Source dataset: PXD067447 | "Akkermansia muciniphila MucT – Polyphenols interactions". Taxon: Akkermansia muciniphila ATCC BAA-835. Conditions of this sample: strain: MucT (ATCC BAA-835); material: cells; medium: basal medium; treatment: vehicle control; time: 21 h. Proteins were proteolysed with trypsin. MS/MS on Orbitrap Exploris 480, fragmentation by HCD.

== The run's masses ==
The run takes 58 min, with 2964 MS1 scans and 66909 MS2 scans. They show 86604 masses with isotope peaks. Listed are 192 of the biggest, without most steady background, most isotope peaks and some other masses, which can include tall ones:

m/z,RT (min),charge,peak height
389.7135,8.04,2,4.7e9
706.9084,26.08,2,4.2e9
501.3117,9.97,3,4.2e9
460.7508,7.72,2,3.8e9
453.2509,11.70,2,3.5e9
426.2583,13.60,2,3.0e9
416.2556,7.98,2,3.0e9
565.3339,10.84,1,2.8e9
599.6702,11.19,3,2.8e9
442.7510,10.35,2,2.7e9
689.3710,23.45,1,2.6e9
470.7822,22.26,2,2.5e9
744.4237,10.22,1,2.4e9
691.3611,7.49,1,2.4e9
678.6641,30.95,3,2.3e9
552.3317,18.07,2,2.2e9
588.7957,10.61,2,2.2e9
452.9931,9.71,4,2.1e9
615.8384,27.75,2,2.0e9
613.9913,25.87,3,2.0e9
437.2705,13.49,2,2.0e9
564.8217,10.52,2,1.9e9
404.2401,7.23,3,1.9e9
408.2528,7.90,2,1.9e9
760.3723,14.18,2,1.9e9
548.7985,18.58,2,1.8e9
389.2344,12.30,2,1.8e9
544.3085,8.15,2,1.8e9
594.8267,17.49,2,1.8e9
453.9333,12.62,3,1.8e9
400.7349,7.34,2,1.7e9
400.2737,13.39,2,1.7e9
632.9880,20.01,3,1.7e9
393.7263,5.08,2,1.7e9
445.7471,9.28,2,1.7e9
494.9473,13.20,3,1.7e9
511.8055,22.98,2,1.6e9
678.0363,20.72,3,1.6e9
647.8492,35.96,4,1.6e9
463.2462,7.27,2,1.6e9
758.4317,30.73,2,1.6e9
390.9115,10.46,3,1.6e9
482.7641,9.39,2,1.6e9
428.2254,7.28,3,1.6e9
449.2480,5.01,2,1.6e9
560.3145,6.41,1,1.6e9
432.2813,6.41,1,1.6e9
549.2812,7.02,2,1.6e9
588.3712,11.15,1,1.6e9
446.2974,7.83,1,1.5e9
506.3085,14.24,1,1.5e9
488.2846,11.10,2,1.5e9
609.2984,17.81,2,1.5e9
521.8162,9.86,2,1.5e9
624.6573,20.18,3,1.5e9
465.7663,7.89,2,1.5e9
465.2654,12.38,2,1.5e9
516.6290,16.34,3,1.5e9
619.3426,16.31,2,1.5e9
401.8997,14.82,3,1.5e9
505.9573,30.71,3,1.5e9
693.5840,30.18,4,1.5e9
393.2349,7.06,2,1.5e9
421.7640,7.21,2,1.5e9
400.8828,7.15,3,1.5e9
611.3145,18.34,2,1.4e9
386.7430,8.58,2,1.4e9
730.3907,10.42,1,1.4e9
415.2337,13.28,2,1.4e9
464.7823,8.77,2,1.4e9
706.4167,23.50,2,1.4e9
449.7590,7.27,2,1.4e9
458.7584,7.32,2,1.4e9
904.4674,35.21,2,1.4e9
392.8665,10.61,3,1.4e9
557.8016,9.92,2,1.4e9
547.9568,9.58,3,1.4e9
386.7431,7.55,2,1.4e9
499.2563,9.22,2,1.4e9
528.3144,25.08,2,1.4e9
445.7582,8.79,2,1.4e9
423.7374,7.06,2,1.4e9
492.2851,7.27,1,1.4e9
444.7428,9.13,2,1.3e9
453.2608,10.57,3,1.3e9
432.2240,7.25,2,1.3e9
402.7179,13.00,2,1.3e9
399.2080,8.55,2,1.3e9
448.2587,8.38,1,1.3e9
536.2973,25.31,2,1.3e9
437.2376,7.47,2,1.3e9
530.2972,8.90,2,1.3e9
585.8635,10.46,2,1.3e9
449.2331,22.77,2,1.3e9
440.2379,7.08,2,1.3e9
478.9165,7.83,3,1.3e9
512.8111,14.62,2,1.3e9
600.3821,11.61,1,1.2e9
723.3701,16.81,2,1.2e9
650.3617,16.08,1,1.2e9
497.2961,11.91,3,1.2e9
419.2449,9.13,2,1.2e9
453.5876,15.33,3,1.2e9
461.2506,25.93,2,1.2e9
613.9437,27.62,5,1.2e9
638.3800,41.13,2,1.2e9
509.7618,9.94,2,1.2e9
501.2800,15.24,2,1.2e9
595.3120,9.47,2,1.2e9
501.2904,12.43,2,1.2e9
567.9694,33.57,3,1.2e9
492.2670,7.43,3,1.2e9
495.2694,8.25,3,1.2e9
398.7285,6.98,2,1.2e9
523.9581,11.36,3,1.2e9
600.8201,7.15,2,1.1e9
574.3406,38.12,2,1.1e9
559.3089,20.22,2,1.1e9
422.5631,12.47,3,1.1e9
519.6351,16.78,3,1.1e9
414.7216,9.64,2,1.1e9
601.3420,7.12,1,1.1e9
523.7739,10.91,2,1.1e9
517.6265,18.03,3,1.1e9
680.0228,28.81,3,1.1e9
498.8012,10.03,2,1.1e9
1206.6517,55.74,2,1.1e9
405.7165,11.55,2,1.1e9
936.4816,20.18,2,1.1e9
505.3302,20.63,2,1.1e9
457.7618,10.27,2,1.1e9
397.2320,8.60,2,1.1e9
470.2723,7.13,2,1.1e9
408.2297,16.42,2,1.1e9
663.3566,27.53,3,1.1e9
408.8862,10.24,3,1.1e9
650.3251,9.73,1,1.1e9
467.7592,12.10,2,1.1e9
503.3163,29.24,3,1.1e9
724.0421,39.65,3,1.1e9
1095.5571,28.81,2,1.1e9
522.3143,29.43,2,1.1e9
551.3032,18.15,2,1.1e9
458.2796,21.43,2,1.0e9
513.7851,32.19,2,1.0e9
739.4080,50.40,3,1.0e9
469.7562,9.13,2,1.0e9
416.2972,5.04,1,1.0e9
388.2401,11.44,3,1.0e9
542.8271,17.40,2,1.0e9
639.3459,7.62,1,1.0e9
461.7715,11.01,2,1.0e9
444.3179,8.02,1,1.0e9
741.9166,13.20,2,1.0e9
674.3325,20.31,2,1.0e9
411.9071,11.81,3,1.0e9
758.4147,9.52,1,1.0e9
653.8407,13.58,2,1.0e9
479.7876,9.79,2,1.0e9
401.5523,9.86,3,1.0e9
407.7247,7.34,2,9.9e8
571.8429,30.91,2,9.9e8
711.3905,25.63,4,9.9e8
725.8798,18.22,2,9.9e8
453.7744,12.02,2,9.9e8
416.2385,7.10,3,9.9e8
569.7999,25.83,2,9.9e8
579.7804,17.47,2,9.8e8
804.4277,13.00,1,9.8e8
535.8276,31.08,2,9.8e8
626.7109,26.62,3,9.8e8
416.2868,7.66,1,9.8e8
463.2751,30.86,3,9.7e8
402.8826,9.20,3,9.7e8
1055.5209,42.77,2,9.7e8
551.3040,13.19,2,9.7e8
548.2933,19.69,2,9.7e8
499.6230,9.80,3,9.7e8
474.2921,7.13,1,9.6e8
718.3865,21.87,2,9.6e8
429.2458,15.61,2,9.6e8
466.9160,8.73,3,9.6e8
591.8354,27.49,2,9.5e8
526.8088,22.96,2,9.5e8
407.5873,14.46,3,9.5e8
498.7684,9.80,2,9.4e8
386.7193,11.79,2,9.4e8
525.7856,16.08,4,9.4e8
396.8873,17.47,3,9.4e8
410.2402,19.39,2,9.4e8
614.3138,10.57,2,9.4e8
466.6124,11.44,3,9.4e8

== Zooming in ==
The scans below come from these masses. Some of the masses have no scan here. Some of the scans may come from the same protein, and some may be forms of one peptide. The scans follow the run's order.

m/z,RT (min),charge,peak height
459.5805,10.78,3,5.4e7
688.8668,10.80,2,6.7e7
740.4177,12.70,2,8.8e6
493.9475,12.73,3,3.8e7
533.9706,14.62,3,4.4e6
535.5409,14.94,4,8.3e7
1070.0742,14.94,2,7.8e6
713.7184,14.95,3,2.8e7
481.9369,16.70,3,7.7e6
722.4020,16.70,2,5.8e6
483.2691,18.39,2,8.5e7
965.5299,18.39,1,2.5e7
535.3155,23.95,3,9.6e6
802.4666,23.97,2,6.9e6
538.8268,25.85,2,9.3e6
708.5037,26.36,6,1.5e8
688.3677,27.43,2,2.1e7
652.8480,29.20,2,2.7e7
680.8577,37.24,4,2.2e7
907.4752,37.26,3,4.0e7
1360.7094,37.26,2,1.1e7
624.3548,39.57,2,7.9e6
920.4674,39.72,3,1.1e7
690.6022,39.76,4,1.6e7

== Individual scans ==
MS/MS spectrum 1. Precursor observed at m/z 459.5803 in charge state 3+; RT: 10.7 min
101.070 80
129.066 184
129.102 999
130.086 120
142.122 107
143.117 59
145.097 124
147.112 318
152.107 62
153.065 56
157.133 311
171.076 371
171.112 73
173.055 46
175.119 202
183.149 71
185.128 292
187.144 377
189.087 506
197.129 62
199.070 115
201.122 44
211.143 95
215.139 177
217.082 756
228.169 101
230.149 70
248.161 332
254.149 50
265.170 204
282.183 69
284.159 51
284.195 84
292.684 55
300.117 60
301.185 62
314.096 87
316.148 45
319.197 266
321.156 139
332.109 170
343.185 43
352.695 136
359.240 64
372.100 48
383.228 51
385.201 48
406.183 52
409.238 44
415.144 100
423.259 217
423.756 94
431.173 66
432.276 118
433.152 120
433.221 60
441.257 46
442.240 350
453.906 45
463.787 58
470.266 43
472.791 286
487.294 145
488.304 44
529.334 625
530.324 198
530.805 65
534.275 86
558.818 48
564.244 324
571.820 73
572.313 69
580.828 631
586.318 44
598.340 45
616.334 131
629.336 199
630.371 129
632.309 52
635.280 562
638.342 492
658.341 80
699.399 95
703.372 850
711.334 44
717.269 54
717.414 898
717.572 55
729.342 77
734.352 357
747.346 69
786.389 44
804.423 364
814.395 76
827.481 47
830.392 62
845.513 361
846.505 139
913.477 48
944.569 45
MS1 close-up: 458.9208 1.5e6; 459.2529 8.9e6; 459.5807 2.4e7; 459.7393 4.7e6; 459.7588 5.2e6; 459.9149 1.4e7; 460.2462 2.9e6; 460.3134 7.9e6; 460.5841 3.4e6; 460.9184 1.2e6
Fragment matches: 147.112 = y1; 248.161 = y2; 319.197 = y3; 432.276 = y4; 529.334 = y5; 265.170 = y5++; 630.371 = y6; 717.414 = y7; 845.513 = y8; 423.259 = y8++; 944.569 = y9; 472.791 = y9++; 580.828 = y11++; 638.342 = y12++; 217.082 = b2; 433.152 = b4; 747.346 = b7; 129.102 = y1-H2O; 130.086 = y1-NH3; 230.149 = y2-H2O; 301.185 = y3-H2O; 699.399 = y7-H2O; 463.787 = y9-H2O++; 571.820 = y11-H2O++; 572.313 = y11-NH3++; 629.336 = y12-H2O++; 199.070 = b2-H2O; 300.117 = b3-H2O; 415.144 = b4-H2O; 729.342 = b7-H2O; 830.392 = b8-H2O; 189.087 = a2; 453.906 = precursor-NH3+++; 157.133 = internal-LA-CO; 183.149 = internal-PL-CO; 185.128 = internal-LA; 211.143 = internal-PL; 228.169 = internal-VK; 282.183 = internal-PLA; 314.096 = internal-DTD-H2O; 316.148 = internal-TDV; 332.109 = internal-DTD; 383.228 = internal-TPLA; 431.173 = internal-DTDV
Putative IDs:
1. TDTDVKSTPLATK (0.99)
Protein: Aminomethyltransferase (gcvT, B2UNH2)
Likely co-fragmented peptide: LTSEQAIR/2 at m/z 459.26, with 175.119 = y1; 215.139 = b2; 359.240 = y3; 487.294 = y4; 703.372 = y6; 804.423 = y7

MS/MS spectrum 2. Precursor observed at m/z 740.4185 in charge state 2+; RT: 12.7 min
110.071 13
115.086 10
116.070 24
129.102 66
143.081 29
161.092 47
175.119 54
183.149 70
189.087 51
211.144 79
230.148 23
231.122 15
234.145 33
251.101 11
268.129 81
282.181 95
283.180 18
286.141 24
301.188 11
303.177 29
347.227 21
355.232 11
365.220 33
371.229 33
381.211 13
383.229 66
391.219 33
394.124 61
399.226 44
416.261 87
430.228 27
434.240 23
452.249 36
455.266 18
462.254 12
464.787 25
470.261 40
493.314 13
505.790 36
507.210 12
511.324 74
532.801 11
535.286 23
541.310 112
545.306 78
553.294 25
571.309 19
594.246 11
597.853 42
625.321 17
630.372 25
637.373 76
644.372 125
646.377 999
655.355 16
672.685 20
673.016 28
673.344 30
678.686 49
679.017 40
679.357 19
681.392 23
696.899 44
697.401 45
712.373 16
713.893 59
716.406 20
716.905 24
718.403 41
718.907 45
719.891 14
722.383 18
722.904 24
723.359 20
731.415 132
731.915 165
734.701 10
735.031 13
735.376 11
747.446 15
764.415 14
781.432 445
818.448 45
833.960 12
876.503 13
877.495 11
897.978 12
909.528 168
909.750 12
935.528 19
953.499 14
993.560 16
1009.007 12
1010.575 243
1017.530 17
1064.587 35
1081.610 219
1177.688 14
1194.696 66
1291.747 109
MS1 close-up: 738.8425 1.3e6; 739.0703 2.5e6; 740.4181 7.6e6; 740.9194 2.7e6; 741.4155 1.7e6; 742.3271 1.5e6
Fragment matches: 175.119 = y1; 303.177 = y3; 416.261 = y4; 545.306 = y5; 644.372 = y6; 781.432 = y7; 391.219 = y7++; 909.528 = y8; 455.266 = y8++; 1010.575 = y9; 505.790 = y9++; 1081.610 = y10; 541.310 = y10++; 1194.696 = y11; 597.853 = y11++; 1291.747 = y12; 646.377 = y12++; 696.899 = y13++; 189.087 = b2; 286.141 = b3; 399.226 = b4; 470.261 = b5; 571.309 = b6; 935.528 = b9; 637.373 = y12-H2O++; 268.129 = b3-H2O; 381.211 = b4-H2O; 452.249 = b5-H2O; 553.294 = b6-H2O; 681.392 = b7-H2O; 818.448 = b8-H2O; 161.092 = a2; 371.229 = a4; 731.415 = precursor-H2O++; 183.149 = internal-PL-CO; 211.144 = internal-PL; 230.148 = internal-TK; 282.181 = internal-PLA; 301.188 = internal-ATK; 383.229 = internal-TPLA; 511.324 = internal-PLATK; 110.071 = imm H; 697.401 = y13++ isotope; 731.915 = precursor-H2O++ isotope
Putative IDs:
1. STPLATKHVELGAR (0.99)
Protein: Aminomethyltransferase (gcvT, B2UNH2)

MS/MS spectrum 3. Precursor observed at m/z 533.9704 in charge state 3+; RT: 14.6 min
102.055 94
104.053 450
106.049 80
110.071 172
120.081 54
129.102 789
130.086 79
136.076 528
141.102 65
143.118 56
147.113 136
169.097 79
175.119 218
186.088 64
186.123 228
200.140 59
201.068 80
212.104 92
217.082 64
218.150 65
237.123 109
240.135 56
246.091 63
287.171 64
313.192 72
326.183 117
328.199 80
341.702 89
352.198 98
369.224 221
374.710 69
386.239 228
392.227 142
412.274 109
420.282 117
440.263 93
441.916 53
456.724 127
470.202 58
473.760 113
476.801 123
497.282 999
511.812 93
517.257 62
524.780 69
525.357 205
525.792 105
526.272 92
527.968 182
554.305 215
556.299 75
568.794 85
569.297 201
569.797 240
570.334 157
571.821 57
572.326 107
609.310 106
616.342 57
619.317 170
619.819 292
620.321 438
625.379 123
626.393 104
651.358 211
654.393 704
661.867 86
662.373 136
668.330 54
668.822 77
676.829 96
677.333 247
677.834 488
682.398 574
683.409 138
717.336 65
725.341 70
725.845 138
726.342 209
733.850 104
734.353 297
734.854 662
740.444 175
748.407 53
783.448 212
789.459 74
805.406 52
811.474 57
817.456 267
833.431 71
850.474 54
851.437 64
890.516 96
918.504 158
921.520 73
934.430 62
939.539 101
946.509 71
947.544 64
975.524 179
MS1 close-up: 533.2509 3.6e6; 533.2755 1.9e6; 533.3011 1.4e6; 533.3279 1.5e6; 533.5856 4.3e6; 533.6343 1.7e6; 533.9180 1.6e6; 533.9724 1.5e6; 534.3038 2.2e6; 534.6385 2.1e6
Fragment matches: 175.119 = y1; 369.224 = y3; 440.263 = y4; 497.282 = y5; 625.379 = y6; 313.192 = y6++; 682.398 = y7; 341.702 = y7++; 783.448 = y8; 392.227 = y8++; 946.509 = y9; 473.760 = y9++; 654.393 = b6; 817.456 = b7; 918.504 = b8; 975.524 = b9; 616.342 = b12++; 352.198 = y3-NH3; 571.821 = b11-H2O++; 789.459 = a7; 527.968 = precursor-H2O+++; 287.171 = internal-TGK; 102.055 = imm E; 136.076 = imm Y
Putative IDs:
1. RLAAIEYTGKGAPPR (0.99)
Protein: Aminomethyltransferase (gcvT, B2UNH2)

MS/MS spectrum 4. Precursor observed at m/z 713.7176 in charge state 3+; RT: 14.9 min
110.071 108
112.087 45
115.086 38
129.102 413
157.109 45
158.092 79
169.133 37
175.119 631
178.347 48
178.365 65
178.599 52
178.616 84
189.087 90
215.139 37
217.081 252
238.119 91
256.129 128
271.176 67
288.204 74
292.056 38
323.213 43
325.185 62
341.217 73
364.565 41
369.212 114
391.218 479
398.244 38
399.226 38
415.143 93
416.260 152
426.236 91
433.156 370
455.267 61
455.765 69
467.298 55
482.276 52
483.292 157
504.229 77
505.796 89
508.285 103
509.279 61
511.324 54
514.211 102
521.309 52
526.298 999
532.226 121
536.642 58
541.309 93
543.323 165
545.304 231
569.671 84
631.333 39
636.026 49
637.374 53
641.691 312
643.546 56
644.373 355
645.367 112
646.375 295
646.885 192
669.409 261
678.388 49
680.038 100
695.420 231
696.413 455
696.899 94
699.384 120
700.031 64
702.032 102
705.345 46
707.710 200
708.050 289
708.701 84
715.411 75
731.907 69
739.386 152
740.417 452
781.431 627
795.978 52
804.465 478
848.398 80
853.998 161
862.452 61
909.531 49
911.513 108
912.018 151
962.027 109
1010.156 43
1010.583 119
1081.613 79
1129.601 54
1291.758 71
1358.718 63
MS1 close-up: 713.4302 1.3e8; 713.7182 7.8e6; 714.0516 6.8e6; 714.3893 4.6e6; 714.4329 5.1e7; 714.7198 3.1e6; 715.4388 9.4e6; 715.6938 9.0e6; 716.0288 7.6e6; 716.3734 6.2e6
Compared with scan 2, the neutral mass is about 659.31 Da heavier. Recurring here: that scan's y8++, y9, y9++, y10, y10++, y12, y12++ and y13++. Moved by the same mass: that scan's b2 to 848.398 (b8 here).
Fragment matches: 175.119 = y1; 416.260 = y4; 545.304 = y5; 644.373 = y6; 781.431 = y7; 391.218 = y7++; 909.531 = y8; 455.267 = y8++; 1010.583 = y9; 505.796 = y9++; 1081.613 = y10; 541.309 = y10++; 1291.758 = y12; 646.375 = y12++; 696.899 = y13++; 740.417 = y14++; 804.465 = y15++; 853.998 = y16++; 911.513 = y17++; 962.027 = y18++; 641.691 = y18+++; 680.038 = y19+++; 217.081 = b2; 433.156 = b4; 532.226 = b5; 848.398 = b8; 1358.718 = b13; 862.452 = b16++; 157.109 = y1-H2O; 158.092 = y1-NH3; 637.374 = y12-H2O++; 731.907 = y14-NH3++; 415.143 = b4-H2O; 514.211 = b5-H2O; 739.386 = b14-H2O++; 189.087 = a2; 504.229 = a5; 707.710 = precursor-H2O+++; 708.050 = precursor-NH3+++; 399.226 = internal-STPL; 511.324 = internal-PLATK; 110.071 = imm H; 112.087 = imm R-NH3; 455.765 = y8++ isotope; 912.018 = y17++ isotope
Putative IDs:
1. TDTDVKSTPLATKHVELGAR (0.99)
Protein: Aminomethyltransferase (gcvT, B2UNH2)

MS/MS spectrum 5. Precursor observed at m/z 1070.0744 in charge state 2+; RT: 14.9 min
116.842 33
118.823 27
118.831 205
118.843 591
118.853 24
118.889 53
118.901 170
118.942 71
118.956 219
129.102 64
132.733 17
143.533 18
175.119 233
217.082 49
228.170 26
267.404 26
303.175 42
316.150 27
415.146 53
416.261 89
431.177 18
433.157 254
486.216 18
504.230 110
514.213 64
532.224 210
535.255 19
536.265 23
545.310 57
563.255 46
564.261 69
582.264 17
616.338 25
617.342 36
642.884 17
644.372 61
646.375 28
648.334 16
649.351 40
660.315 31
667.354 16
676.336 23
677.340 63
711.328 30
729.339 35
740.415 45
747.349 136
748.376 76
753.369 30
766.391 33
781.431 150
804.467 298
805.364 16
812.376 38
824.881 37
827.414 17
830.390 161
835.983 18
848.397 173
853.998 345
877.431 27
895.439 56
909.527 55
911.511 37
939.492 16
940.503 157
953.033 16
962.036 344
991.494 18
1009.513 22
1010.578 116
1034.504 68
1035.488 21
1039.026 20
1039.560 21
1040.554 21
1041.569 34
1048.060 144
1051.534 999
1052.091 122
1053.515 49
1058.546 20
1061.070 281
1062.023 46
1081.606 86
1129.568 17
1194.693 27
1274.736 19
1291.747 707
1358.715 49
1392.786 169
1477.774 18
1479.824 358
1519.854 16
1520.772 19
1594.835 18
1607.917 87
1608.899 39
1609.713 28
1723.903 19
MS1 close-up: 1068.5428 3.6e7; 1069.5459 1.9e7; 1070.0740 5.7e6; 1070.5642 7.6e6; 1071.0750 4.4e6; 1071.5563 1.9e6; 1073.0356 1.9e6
Same neutral mass as scan 4, at another charge and at about the same time. Recurring here: scan 4's y10, y12, y12++, y14++, y15++, y16++, y17++ and y18++.
Fragment matches: 175.119 = y1; 303.175 = y3; 416.261 = y4; 545.310 = y5; 644.372 = y6; 781.431 = y7; 909.527 = y8; 1010.578 = y9; 1081.606 = y10; 1194.693 = y11; 1291.747 = y12; 646.375 = y12++; 1392.786 = y13; 1479.824 = y14; 740.415 = y14++; 1607.917 = y15; 804.467 = y15++; 853.998 = y16++; 911.511 = y17++; 962.036 = y18++; 217.082 = b2; 433.157 = b4; 532.224 = b5; 660.315 = b6; 747.349 = b7; 848.397 = b8; 1058.546 = b10; 1129.568 = b11; 1358.715 = b13; 1594.835 = b15; 1723.903 = b16; 1274.736 = y12-NH3; 953.033 = y18-H2O++; 415.146 = b4-H2O; 514.213 = b5-H2O; 729.339 = b7-H2O; 830.390 = b8-H2O; 1477.774 = b14-H2O; 504.230 = a5; 1061.070 = precursor-H2O++; 228.170 = internal-VK; 316.150 = internal-TDV; 431.177 = internal-DTDV
Putative IDs:
1. TDTDVKSTPLATKHVELGAR (0.99)
Protein: Aminomethyltransferase (gcvT, B2UNH2)

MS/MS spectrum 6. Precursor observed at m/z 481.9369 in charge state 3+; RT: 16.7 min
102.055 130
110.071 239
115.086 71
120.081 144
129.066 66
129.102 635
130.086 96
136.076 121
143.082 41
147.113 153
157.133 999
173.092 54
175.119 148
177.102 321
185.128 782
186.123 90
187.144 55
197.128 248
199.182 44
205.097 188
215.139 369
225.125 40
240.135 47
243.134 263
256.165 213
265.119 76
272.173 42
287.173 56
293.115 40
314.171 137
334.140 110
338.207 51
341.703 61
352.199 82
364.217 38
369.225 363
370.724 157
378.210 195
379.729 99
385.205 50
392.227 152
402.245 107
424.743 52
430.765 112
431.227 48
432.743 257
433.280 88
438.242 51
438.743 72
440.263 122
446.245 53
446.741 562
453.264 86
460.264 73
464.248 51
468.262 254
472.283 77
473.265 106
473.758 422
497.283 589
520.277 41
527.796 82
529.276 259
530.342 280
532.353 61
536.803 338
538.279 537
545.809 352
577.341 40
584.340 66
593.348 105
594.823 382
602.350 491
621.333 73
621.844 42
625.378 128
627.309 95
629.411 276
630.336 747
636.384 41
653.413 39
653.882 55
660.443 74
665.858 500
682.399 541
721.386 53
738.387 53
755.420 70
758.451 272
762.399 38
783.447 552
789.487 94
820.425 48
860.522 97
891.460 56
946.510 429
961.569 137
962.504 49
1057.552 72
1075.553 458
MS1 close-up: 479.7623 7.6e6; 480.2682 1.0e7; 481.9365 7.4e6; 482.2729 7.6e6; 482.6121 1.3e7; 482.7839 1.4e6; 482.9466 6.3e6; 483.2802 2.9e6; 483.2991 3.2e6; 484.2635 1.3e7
Compared with scan 3, this peptide measures about 156.10 Da lighter. The peaks in common include scan 3's y5, y6, y7, y7++, y8, y8++, y9 and y9++. Shifted by that mass: that scan's b8 to 762.399 (b7 here).
Fragment matches: 175.119 = y1; 272.173 = y2; 369.225 = y3; 440.263 = y4; 497.283 = y5; 625.378 = y6; 682.399 = y7; 341.703 = y7++; 783.447 = y8; 392.227 = y8++; 946.510 = y9; 473.758 = y9++; 1075.553 = y10; 538.279 = y10++; 594.823 = y11++; 630.336 = y12++; 665.858 = y13++; 185.128 = b2; 256.165 = b3; 762.399 = b7; 352.199 = y3-NH3; 529.276 = y10-H2O++; 621.333 = y12-H2O++; 157.133 = a2; 115.086 = internal-AA-CO; 129.066 = internal-GA; 143.082 = internal-AA; 186.123 = internal-GK; 215.139 = internal-IE-CO; 225.125 = internal-IE-H2O; 243.134 = internal-IE; 265.119 = internal-YT; 287.173 = internal-TGK; 293.115 = internal-EY; 314.171 = internal-AIE; 385.205 = internal-AAIE; 102.055 = imm E; 136.076 = imm Y
Putative IDs:
1. LAAIEYTGKGAPPR (0.99)
Protein: Aminomethyltransferase (gcvT, B2UNH2)

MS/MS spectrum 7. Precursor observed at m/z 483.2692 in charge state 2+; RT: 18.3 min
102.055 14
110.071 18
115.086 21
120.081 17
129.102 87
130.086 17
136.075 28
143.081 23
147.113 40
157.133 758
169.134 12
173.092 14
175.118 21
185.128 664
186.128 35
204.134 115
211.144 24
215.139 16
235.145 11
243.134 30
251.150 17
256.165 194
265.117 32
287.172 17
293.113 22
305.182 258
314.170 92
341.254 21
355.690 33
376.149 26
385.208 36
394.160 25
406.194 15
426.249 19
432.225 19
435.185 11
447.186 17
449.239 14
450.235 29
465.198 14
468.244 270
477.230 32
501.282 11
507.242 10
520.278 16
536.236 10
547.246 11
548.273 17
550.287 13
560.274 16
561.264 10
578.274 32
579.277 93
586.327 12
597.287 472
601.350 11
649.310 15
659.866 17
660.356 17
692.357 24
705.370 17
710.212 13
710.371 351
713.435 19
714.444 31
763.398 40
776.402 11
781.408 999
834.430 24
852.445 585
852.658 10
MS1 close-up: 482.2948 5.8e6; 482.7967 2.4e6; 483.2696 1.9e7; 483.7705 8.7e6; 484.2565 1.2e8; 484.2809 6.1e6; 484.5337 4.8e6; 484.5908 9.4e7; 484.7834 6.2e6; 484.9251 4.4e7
Compared with scan 6, this peptide measures about 478.27 Da lighter. The peaks in common include that scan's b2 and b3. Moved by the same mass: that scan's y6 to 147.113 (y1 here), y7 to 204.134 (y2 here), y8 to 305.182 (y3 here), y9 to 468.244 (y4 here), y10 to 597.287 (y5 here).
Fragment matches: 147.113 = y1; 204.134 = y2; 305.182 = y3; 468.244 = y4; 597.287 = y5; 710.371 = y6; 355.690 = y6++; 781.408 = y7; 852.445 = y8; 185.128 = b2; 256.165 = b3; 129.102 = y1-H2O; 130.086 = y1-NH3; 287.172 = y3-H2O; 450.235 = y4-H2O; 579.277 = y5-H2O; 692.357 = y6-H2O; 763.398 = y7-H2O; 834.430 = y8-H2O; 157.133 = a2; 115.086 = internal-AA-CO; 143.081 = internal-AA; 215.139 = internal-IE-CO; 243.134 = internal-IE; 265.117 = internal-YT; 293.113 = internal-EY; 314.170 = internal-AIE; 376.149 = internal-EYT-H2O; 385.208 = internal-AAIE; 394.160 = internal-EYT; 406.194 = internal-IEY; 477.230 = internal-AIEY; 507.242 = internal-IEYT; 102.055 = imm E; 136.075 = imm Y
Putative IDs:
1. LAAIEYTGK (0.99)
Protein: Aminomethyltransferase (gcvT, B2UNH2)

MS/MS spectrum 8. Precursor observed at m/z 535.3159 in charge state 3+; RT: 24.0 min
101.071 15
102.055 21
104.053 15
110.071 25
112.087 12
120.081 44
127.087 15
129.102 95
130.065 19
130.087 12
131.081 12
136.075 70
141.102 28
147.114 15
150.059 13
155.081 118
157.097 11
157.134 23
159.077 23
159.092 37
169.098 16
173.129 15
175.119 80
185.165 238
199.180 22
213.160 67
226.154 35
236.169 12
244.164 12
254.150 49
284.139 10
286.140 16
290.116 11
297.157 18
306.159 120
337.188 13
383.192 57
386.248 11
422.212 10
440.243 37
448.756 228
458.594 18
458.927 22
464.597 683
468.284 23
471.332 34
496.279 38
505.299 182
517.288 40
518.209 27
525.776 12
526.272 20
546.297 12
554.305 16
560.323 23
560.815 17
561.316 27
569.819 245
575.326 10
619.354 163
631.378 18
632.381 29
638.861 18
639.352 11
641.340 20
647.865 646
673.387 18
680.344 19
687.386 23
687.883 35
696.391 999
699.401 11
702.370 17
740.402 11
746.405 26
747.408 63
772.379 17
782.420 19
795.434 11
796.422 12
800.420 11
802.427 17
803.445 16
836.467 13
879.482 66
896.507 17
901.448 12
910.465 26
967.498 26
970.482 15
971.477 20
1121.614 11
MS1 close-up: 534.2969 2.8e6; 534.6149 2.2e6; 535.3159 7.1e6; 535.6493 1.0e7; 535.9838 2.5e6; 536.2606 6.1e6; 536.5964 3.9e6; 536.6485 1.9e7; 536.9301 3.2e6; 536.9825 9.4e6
Fragment matches: 175.119 = y1; 546.297 = y5; 896.507 = y8; 448.756 = y8++; 505.299 = y9++; 569.819 = y10++; 619.354 = y11++; 647.865 = y12++; 696.391 = y13++; 464.597 = y13+++; 213.160 = b2; 782.420 = y7-NH3; 879.482 = y8-NH3; 440.243 = y8-NH3++; 1121.614 = y10-NH3; 560.815 = y10-H2O++; 638.861 = y12-H2O++; 639.352 = y12-NH3++; 687.386 = y13-H2O++; 687.883 = y13-NH3++; 185.165 = a2; 127.087 = internal-PG-CO; 129.102 = internal-GV-CO; 155.081 = internal-PG; 157.097 = internal-GV; 254.150 = internal-PGV; 286.140 = internal-GVE; 383.192 = internal-PGVE; 496.279 = internal-PGVEL; 102.055 = imm E; 112.087 = imm R-NH3
Putative IDs:
1. VIPGVELPPRNGISR (0.99)
Protein: Aminomethyltransferase (gcvT, B2UNH2)

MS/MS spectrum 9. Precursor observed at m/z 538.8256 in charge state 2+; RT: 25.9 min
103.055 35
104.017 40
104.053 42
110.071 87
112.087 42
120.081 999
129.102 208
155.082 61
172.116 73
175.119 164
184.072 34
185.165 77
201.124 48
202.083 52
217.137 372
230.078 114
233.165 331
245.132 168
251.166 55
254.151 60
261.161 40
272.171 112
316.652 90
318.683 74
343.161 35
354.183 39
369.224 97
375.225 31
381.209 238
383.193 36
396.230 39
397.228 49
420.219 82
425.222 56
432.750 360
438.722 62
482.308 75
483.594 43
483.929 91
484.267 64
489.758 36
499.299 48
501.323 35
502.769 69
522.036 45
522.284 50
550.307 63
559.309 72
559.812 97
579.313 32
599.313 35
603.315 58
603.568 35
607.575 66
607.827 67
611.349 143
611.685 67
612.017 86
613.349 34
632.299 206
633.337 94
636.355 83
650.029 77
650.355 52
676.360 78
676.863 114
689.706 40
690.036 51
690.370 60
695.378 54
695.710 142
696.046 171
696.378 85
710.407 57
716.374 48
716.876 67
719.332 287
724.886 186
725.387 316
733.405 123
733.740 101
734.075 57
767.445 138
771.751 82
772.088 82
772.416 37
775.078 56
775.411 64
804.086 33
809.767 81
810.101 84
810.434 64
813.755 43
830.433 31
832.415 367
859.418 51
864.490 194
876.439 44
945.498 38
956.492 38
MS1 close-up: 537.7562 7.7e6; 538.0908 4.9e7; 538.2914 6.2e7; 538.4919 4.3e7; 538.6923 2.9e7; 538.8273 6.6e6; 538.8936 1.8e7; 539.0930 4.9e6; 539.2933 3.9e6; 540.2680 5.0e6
Against scan 8, this peptide measures about 527.29 Da lighter. Recurring here: scan 8's y1. Shifted by that mass, divided by the ion's charge: scan 8's y8 to 369.224 (y3 here), y13++ to 432.750 (y8++ here).
Fragment matches: 175.119 = y1; 272.171 = y2; 369.224 = y3; 482.308 = y4; 611.349 = y5; 767.445 = y7; 864.490 = y8; 432.750 = y8++; 185.165 = a2; 112.087 = imm R-NH3
Putative IDs:
1. VIPGVELPPR (0.90)
Protein: Aminomethyltransferase (gcvT, B2UNH2)

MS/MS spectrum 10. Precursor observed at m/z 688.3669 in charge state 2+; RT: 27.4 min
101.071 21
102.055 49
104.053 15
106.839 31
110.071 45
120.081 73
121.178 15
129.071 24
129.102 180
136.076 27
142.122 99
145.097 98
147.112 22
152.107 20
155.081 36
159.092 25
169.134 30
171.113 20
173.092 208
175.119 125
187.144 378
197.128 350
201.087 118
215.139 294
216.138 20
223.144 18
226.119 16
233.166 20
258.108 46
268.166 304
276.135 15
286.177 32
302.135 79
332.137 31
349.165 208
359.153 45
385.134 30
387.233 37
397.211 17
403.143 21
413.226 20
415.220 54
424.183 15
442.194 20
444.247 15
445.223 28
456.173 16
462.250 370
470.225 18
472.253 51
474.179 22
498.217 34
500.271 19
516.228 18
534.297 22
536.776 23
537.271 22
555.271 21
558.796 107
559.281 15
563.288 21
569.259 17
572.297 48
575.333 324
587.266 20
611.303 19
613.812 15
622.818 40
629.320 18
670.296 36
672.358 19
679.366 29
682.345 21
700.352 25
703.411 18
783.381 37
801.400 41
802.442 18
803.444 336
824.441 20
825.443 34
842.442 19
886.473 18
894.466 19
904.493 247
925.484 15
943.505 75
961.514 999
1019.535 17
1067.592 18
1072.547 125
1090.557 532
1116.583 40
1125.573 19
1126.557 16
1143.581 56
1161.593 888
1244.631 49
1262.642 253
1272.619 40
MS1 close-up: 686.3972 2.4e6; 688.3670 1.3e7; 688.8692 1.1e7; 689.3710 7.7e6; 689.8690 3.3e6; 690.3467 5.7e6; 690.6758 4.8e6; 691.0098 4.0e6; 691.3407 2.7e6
Fragment matches: 175.119 = y1; 349.165 = y2; 462.250 = y3; 575.333 = y4; 803.444 = y6; 904.493 = y7; 961.514 = y8; 1090.557 = y9; 1161.593 = y10; 1262.642 = y11; 215.139 = b2; 286.177 = b3; 415.220 = b4; 801.400 = b8; 332.137 = y2-NH3; 445.223 = y3-NH3; 943.505 = y8-H2O; 472.253 = y8-H2O++; 1072.547 = y9-H2O; 536.776 = y9-H2O++; 537.271 = y9-NH3++; 1143.581 = y10-H2O; 572.297 = y10-H2O++; 1244.631 = y11-H2O; 622.818 = y11-H2O++; 197.128 = b2-H2O; 268.166 = b3-H2O; 397.211 = b4-H2O; 783.381 = b8-H2O; 187.144 = a2; 679.366 = precursor-H2O++; 145.097 = internal-TA-CO; 155.081 = internal-TA-H2O; 173.092 = internal-TA; 201.087 = internal-AE; 258.108 = internal-AEG; 302.135 = internal-TAE; 359.153 = internal-TAEG; 403.143 = internal-EGTD; 102.055 = imm E
Putative IDs:
1. ITAEGTDLIIC(+71.04)R (0.90)
Protein: Aminomethyltransferase (gcvT, B2UNH2)

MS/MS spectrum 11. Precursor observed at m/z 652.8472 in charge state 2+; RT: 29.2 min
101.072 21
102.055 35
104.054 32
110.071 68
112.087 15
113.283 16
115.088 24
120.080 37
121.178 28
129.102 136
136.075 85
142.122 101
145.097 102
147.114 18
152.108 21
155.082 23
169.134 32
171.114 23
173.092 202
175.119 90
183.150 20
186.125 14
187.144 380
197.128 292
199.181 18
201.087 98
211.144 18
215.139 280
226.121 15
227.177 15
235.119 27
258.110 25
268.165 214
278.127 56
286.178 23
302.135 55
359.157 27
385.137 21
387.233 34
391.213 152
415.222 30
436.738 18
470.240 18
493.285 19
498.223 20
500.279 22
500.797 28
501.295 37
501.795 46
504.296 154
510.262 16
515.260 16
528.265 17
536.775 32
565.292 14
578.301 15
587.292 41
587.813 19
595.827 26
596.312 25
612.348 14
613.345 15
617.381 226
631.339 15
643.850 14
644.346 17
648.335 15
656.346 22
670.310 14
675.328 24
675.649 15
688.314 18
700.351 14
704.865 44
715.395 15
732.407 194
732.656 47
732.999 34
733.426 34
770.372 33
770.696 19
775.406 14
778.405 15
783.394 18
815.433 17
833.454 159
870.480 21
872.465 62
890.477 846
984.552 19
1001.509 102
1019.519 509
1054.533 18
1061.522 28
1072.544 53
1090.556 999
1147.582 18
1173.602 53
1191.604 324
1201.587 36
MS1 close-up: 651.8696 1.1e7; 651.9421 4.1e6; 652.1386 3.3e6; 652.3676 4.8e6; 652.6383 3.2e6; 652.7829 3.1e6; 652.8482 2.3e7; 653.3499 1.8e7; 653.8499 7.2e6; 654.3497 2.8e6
Compared with scan 10, this peptide measures about 71.04 Da lighter. Shared peaks include scan 10's b2, b3, b4 and y1. Shifted by that mass: scan 10's y2 to 278.127, y3 to 391.213, y4 to 504.296, y6 to 732.407, y7 to 833.454.
Fragment matches: 175.119 = y1; 278.127 = y2; 391.213 = y3; 504.296 = y4; 617.381 = y5; 732.407 = y6; 833.454 = y7; 890.477 = y8; 1019.519 = y9; 510.262 = y9++; 1090.556 = y10; 1191.604 = y11; 596.312 = y11++; 215.139 = b2; 286.178 = b3; 415.222 = b4; 688.314 = b7; 872.465 = y8-H2O; 436.738 = y8-H2O++; 1001.509 = y9-H2O; 1072.544 = y10-H2O; 536.775 = y10-H2O++; 1173.602 = y11-H2O; 197.128 = b2-H2O; 268.165 = b3-H2O; 670.310 = b7-H2O; 783.394 = b8-H2O; 187.144 = a2; 145.097 = internal-TA-CO; 155.082 = internal-TA-H2O; 173.092 = internal-TA; 199.181 = internal-LI-CO; 201.087 = internal-AE; 227.177 = internal-LI; 258.110 = internal-AEG; 302.135 = internal-TAE; 359.157 = internal-TAEG; 102.055 = imm E; 112.087 = imm R-NH3
Putative IDs:
1. ITAEGTDLIICR (0.99)
Protein: Aminomethyltransferase (gcvT, B2UNH2)

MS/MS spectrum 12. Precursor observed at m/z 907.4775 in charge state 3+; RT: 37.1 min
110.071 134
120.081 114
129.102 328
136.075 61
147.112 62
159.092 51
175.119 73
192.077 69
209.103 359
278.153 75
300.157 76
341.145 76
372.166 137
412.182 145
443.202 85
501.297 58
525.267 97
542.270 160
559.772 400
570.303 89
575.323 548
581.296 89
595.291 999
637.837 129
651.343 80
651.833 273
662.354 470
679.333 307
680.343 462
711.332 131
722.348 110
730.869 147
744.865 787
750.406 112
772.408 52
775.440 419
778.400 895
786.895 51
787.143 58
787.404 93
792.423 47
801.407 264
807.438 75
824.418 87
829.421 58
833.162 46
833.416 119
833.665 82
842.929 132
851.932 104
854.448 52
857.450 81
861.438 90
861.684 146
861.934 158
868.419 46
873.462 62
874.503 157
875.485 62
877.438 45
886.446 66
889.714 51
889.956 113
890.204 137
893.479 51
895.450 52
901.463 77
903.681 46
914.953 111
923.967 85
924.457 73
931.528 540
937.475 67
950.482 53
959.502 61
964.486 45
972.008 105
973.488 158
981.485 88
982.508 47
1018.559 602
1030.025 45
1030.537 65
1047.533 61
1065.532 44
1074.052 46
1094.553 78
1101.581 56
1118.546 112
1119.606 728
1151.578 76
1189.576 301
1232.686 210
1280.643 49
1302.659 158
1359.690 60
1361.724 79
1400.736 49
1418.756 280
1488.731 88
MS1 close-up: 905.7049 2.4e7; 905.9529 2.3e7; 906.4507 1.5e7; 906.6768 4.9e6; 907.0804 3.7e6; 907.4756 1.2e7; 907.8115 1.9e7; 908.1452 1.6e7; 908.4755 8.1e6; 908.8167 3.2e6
Fragment matches: 147.112 = y1; 278.153 = y2; 575.323 = y5; 662.354 = y6; 775.440 = y7; 874.503 = y8; 931.528 = y9; 1018.559 = y10; 1119.606 = y11; 1232.686 = y12; 1361.724 = y13; 1418.756 = y14; 972.008 = y20++; 209.103 = b2; 372.166 = b3; 443.202 = b4; 542.270 = b5; 679.333 = b6; 778.400 = b7; 1118.546 = b11; 559.772 = b11++; 1189.576 = b12; 595.291 = b12++; 1302.659 = b13; 651.833 = b13++; 1359.690 = b14; 680.343 = b14++; 1488.731 = b15; 744.865 = b15++; 801.407 = b16++; 851.932 = b17++; 895.450 = b18++; 923.967 = b19++; 973.488 = b20++; 1030.025 = b21++; 129.102 = y1-H2O; 1400.736 = y14-H2O; 857.450 = b8-H2O; 842.929 = b17-H2O++; 886.446 = b18-H2O++; 914.953 = b19-H2O++; 964.486 = b20-H2O++; 750.406 = a7; 901.463 = precursor-H2O+++; 300.157 = internal-IGE; 341.145 = internal-PGGE; 412.182 = internal-PGGEA; 525.267 = internal-PGGEAI; 110.071 = imm H; 136.075 = imm Y
Putative IDs:
1. AHYAVHVPGGEAIGELTSGVLSPSLMK (0.99)
Protein: Aminomethyltransferase (gcvT, B2UNH2)

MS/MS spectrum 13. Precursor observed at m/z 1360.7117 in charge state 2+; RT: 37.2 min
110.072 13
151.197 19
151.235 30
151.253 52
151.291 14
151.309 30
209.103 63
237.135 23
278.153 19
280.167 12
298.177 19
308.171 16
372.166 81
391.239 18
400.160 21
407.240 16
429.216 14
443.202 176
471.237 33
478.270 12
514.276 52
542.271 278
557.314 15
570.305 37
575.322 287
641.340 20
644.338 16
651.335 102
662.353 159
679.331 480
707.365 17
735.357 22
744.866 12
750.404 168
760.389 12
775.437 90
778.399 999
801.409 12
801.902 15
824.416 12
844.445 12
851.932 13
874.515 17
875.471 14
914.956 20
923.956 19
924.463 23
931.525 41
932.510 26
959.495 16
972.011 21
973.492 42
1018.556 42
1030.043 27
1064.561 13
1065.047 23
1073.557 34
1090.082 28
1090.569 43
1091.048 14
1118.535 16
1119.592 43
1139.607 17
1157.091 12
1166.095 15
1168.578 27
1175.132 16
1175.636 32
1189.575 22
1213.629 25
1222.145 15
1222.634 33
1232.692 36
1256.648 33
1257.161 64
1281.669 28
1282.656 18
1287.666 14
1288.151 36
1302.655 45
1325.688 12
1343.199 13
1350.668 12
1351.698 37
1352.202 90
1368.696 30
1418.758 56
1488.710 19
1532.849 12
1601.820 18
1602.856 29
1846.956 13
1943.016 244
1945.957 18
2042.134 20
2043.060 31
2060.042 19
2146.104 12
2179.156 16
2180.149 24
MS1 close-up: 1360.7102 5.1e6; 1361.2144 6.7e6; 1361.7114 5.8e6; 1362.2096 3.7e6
The same neutral mass as scan 12, at another charge and at about the same time. Recurring here: that scan's y7, y8, y9, y10, y11, y12, y14 and y20++.
Fragment matches: 278.153 = y2; 391.239 = y3; 478.270 = y4; 575.322 = y5; 662.353 = y6; 775.437 = y7; 874.515 = y8; 931.525 = y9; 1018.556 = y10; 1119.592 = y11; 1232.692 = y12; 1418.758 = y14; 1602.856 = y16; 1943.016 = y20; 972.011 = y20++; 2179.156 = y22; 1090.082 = y22++; 1139.607 = y23++; 1175.132 = y24++; 1256.648 = y25++; 209.103 = b2; 372.166 = b3; 443.202 = b4; 542.271 = b5; 679.331 = b6; 778.399 = b7; 1118.535 = b11; 1189.575 = b12; 1302.655 = b13; 1488.710 = b15; 744.866 = b15++; 1601.820 = b16; 801.409 = b16++; 851.932 = b17++; 923.956 = b19++; 1945.957 = b20; 973.492 = b20++; 1030.043 = b21++; 2146.104 = b22; 1073.557 = b22++; 1222.145 = b25++; 1287.666 = b26++; 557.314 = y5-H2O; 644.338 = y6-H2O; 760.389 = b7-H2O; 914.956 = b19-H2O++; 514.276 = a5; 651.335 = a6; 750.404 = a7; 1351.698 = precursor-H2O++; 1352.202 = precursor-NH3++; 237.135 = internal-VH; 280.167 = internal-LSP-H2O; 298.177 = internal-LSP; 308.171 = internal-AVH; 407.240 = internal-AVHV; 429.216 = internal-PSLM; 471.237 = internal-HYAV; 110.072 = imm H; 924.463 = b19++ isotope; 1175.636 = y24++ isotope; 2180.149 = y22 isotope
Putative IDs:
1. AHYAVHVPGGEAIGELTSGVLSPSLMK (0.99)
Protein: Aminomethyltransferase (gcvT, B2UNH2)

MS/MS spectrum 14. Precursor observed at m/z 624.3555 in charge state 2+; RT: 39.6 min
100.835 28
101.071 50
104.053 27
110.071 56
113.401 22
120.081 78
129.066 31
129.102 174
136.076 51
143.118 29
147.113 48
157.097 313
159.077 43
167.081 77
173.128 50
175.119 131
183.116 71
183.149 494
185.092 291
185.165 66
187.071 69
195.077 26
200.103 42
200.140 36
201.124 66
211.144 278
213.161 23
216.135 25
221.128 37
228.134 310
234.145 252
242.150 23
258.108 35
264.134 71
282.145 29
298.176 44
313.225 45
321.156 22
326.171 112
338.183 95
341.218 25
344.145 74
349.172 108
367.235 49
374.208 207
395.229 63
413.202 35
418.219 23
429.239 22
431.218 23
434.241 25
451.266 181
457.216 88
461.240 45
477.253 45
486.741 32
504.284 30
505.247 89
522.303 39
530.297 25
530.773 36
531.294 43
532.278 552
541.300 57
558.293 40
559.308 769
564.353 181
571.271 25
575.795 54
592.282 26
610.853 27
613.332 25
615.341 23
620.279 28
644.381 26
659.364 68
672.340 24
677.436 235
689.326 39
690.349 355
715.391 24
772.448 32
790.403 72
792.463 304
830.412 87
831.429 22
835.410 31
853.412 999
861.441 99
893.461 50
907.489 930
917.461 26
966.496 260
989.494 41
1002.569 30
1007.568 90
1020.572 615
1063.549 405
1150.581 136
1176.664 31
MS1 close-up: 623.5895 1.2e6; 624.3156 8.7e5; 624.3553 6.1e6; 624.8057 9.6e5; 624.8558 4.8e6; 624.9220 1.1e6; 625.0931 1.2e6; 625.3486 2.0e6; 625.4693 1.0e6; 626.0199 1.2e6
Fragment matches: 175.119 = y1; 338.183 = y2; 451.266 = y3; 564.353 = y4; 677.436 = y5; 792.463 = y6; 907.489 = y7; 1020.572 = y8; 1176.664 = y10; 129.066 = b2; 228.134 = b3; 341.218 = b4; 571.271 = b6; 321.156 = y2-NH3; 434.241 = y3-NH3; 1002.569 = y8-H2O; 101.071 = a2; 200.140 = a3; 313.225 = a4; 344.145 = internal-IDD; 136.076 = imm Y
Putative IDs:
1. AGVIDDLILYR (0.99)
Protein: Aminomethyltransferase (gcvT, B2UNH2)

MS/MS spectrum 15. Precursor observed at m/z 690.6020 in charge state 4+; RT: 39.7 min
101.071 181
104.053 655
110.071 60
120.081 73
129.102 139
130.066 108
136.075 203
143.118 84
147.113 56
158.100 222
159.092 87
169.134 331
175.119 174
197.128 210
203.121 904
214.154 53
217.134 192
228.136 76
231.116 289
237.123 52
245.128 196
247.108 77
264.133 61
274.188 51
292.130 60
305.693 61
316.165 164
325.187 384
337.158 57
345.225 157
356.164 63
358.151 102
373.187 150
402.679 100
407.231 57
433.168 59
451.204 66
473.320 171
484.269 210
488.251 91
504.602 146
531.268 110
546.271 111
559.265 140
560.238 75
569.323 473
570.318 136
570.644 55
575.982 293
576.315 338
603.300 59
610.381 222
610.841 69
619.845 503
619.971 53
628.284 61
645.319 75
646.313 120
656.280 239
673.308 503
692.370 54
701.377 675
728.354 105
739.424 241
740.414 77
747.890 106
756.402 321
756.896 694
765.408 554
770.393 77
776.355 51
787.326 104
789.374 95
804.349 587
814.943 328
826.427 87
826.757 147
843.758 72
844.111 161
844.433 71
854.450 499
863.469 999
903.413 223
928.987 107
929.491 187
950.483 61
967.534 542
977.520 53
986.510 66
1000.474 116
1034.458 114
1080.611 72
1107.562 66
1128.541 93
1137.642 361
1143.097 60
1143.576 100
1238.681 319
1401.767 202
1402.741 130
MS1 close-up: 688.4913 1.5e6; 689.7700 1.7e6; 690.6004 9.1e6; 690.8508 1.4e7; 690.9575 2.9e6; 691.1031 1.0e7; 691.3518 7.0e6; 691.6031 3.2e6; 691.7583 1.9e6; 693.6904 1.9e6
Fragment matches: 175.119 = y1; 274.188 = y2; 345.225 = y3; 473.320 = y4; 610.381 = y5; 305.693 = y5++; 739.424 = y6; 854.450 = y7; 967.534 = y8; 484.269 = y8++; 1080.611 = y9; 1137.642 = y10; 569.323 = y10++; 1238.681 = y11; 619.845 = y11++; 1401.767 = y12; 701.377 = y12++; 765.408 = y13++; 814.943 = y14++; 863.469 = y15++; 575.982 = y15+++; 928.987 = y16++; 1107.562 = y19++; 1143.097 = y20++; 843.758 = y22+++; 231.116 = b2; 546.271 = b5; 603.300 = b6; 789.374 = b7; 903.413 = b8; 1034.458 = b9; 610.841 = y11-H2O++; 692.370 = y12-H2O++; 756.402 = y13-H2O++; 756.896 = y13-NH3++; 203.121 = a2; 169.134 = internal-VP-CO; 197.128 = internal-VP; 217.134 = internal-PF-CO; 228.136 = internal-VQ; 245.128 = internal-PF; 264.133 = internal-QY-CO; 292.130 = internal-QY; 316.165 = internal-PFA; 325.187 = internal-PVQ; 358.151 = internal-GWN; 373.187 = internal-PFAG; 488.251 = internal-PVQY; 559.265 = internal-PFAGW; 673.308 = internal-PFAGWN; 101.071 = imm Q; 104.053 = imm M; 110.071 = imm H; 120.081 = imm F; 136.075 = imm Y; 159.092 = imm W; 576.315 = y15+++ isotope; 929.491 = y16++ isotope
Putative IDs:
1. MVPFAGWNMPVQYTGILDEHKAVR (0.99)
Protein: Aminomethyltransferase (gcvT, B2UNH2)

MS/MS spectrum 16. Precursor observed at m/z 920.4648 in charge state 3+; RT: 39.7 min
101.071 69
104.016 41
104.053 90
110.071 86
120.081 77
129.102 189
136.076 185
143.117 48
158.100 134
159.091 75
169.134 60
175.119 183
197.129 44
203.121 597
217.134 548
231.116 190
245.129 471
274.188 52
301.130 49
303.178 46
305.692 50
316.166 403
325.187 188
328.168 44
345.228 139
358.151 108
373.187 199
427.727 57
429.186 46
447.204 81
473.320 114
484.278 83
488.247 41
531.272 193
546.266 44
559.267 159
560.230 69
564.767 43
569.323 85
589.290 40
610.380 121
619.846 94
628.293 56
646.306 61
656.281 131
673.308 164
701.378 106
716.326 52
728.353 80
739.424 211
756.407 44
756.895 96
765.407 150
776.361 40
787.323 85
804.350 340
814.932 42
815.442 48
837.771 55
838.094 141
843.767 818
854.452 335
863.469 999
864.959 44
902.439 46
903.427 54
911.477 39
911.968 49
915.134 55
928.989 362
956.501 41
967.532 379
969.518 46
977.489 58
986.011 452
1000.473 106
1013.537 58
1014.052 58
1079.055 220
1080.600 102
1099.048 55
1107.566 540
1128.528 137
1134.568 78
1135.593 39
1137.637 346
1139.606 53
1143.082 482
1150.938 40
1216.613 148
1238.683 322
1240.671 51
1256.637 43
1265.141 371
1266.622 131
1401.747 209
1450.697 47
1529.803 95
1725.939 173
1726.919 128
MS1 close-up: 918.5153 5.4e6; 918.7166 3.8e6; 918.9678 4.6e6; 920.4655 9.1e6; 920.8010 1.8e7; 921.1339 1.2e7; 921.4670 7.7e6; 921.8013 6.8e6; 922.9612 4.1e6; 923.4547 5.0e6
Same neutral mass as scan 15, at another charge and at about the same time. The peaks in common include scan 15's y12++, y13++, y14++, y15++, y16++, y19++, y20++ and y22+++.
Fragment matches: 175.119 = y1; 274.188 = y2; 345.228 = y3; 473.320 = y4; 610.380 = y5; 305.692 = y5++; 739.424 = y6; 854.452 = y7; 427.727 = y7++; 967.532 = y8; 484.278 = y8++; 1137.637 = y10; 569.323 = y10++; 1238.683 = y11; 619.846 = y11++; 1401.747 = y12; 701.378 = y12++; 1529.803 = y13; 765.407 = y13++; 814.932 = y14++; 1725.939 = y15; 863.469 = y15++; 928.989 = y16++; 986.011 = y17++; 1079.055 = y18++; 1107.566 = y19++; 1143.082 = y20++; 1216.613 = y21++; 1265.141 = y22++; 843.767 = y22+++; 231.116 = b2; 328.168 = b3; 546.266 = b5; 903.427 = b8; 756.407 = y13-H2O++; 756.895 = y13-NH3++; 977.489 = y17-NH3++; 1099.048 = y19-NH3++; 1134.568 = y20-NH3++; 1256.637 = y22-NH3++; 203.121 = a2; 169.134 = internal-VP-CO; 197.129 = internal-VP; 217.134 = internal-PF-CO; 245.129 = internal-PF; 301.130 = internal-WN; 316.166 = internal-PFA; 325.187 = internal-PVQ; 358.151 = internal-GWN; 373.187 = internal-PFAG; 429.186 = internal-AGWN; 488.247 = internal-PVQY; 559.267 = internal-PFAGW; 673.308 = internal-PFAGWN; 101.071 = imm Q; 104.053 = imm M; 110.071 = imm H; 120.081 = imm F; 136.076 = imm Y; 159.091 = imm W
Putative IDs:
1. MVPFAGWNMPVQYTGILDEHKAVR (0.99)
Protein: Aminomethyltransferase (gcvT, B2UNH2)

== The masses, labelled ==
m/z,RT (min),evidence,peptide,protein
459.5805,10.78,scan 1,TDTDVKSTPLATK,gcvT
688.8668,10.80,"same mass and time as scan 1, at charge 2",TDTDVKSTPLATK,gcvT
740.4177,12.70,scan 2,STPLATKHVELGAR,gcvT
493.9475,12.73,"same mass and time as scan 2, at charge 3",STPLATKHVELGAR,gcvT
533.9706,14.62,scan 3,RLAAIEYTGKGAPPR,gcvT
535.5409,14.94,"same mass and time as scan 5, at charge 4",TDTDVKSTPLATKHVELGAR,gcvT
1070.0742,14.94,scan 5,TDTDVKSTPLATKHVELGAR,gcvT
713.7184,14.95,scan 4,TDTDVKSTPLATKHVELGAR,gcvT
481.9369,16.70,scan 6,LAAIEYTGKGAPPR,gcvT
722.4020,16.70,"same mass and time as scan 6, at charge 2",LAAIEYTGKGAPPR,gcvT
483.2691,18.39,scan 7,LAAIEYTGK,gcvT
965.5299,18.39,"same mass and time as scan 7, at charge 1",LAAIEYTGK,gcvT
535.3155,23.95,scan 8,VIPGVELPPRNGISR,gcvT
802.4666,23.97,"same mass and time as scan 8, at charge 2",VIPGVELPPRNGISR,gcvT
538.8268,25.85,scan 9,VIPGVELPPR,gcvT
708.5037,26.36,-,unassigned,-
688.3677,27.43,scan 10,ITAEGTDLIIC(+71.04)R,gcvT
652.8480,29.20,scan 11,ITAEGTDLIICR,gcvT
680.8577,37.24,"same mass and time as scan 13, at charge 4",AHYAVHVPGGEAIGELTSGVLSPSLMK,gcvT
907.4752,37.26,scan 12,AHYAVHVPGGEAIGELTSGVLSPSLMK,gcvT
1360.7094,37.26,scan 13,AHYAVHVPGGEAIGELTSGVLSPSLMK,gcvT
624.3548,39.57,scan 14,AGVIDDLILYR,gcvT
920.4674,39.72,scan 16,MVPFAGWNMPVQYTGILDEHKAVR,gcvT
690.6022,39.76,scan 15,MVPFAGWNMPVQYTGILDEHKAVR,gcvT

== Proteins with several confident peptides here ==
- Scans 1, 2, 3, 4, 5, 6, 7, 8, 9, 10, 11, 12, 13, 14, 15 and 16: 12 peptides of Aminomethyltransferase (gcvT, B2UNH2). These scans cover residues 2-45, 96-106, 162-188 and 280-321 of its 361 residues.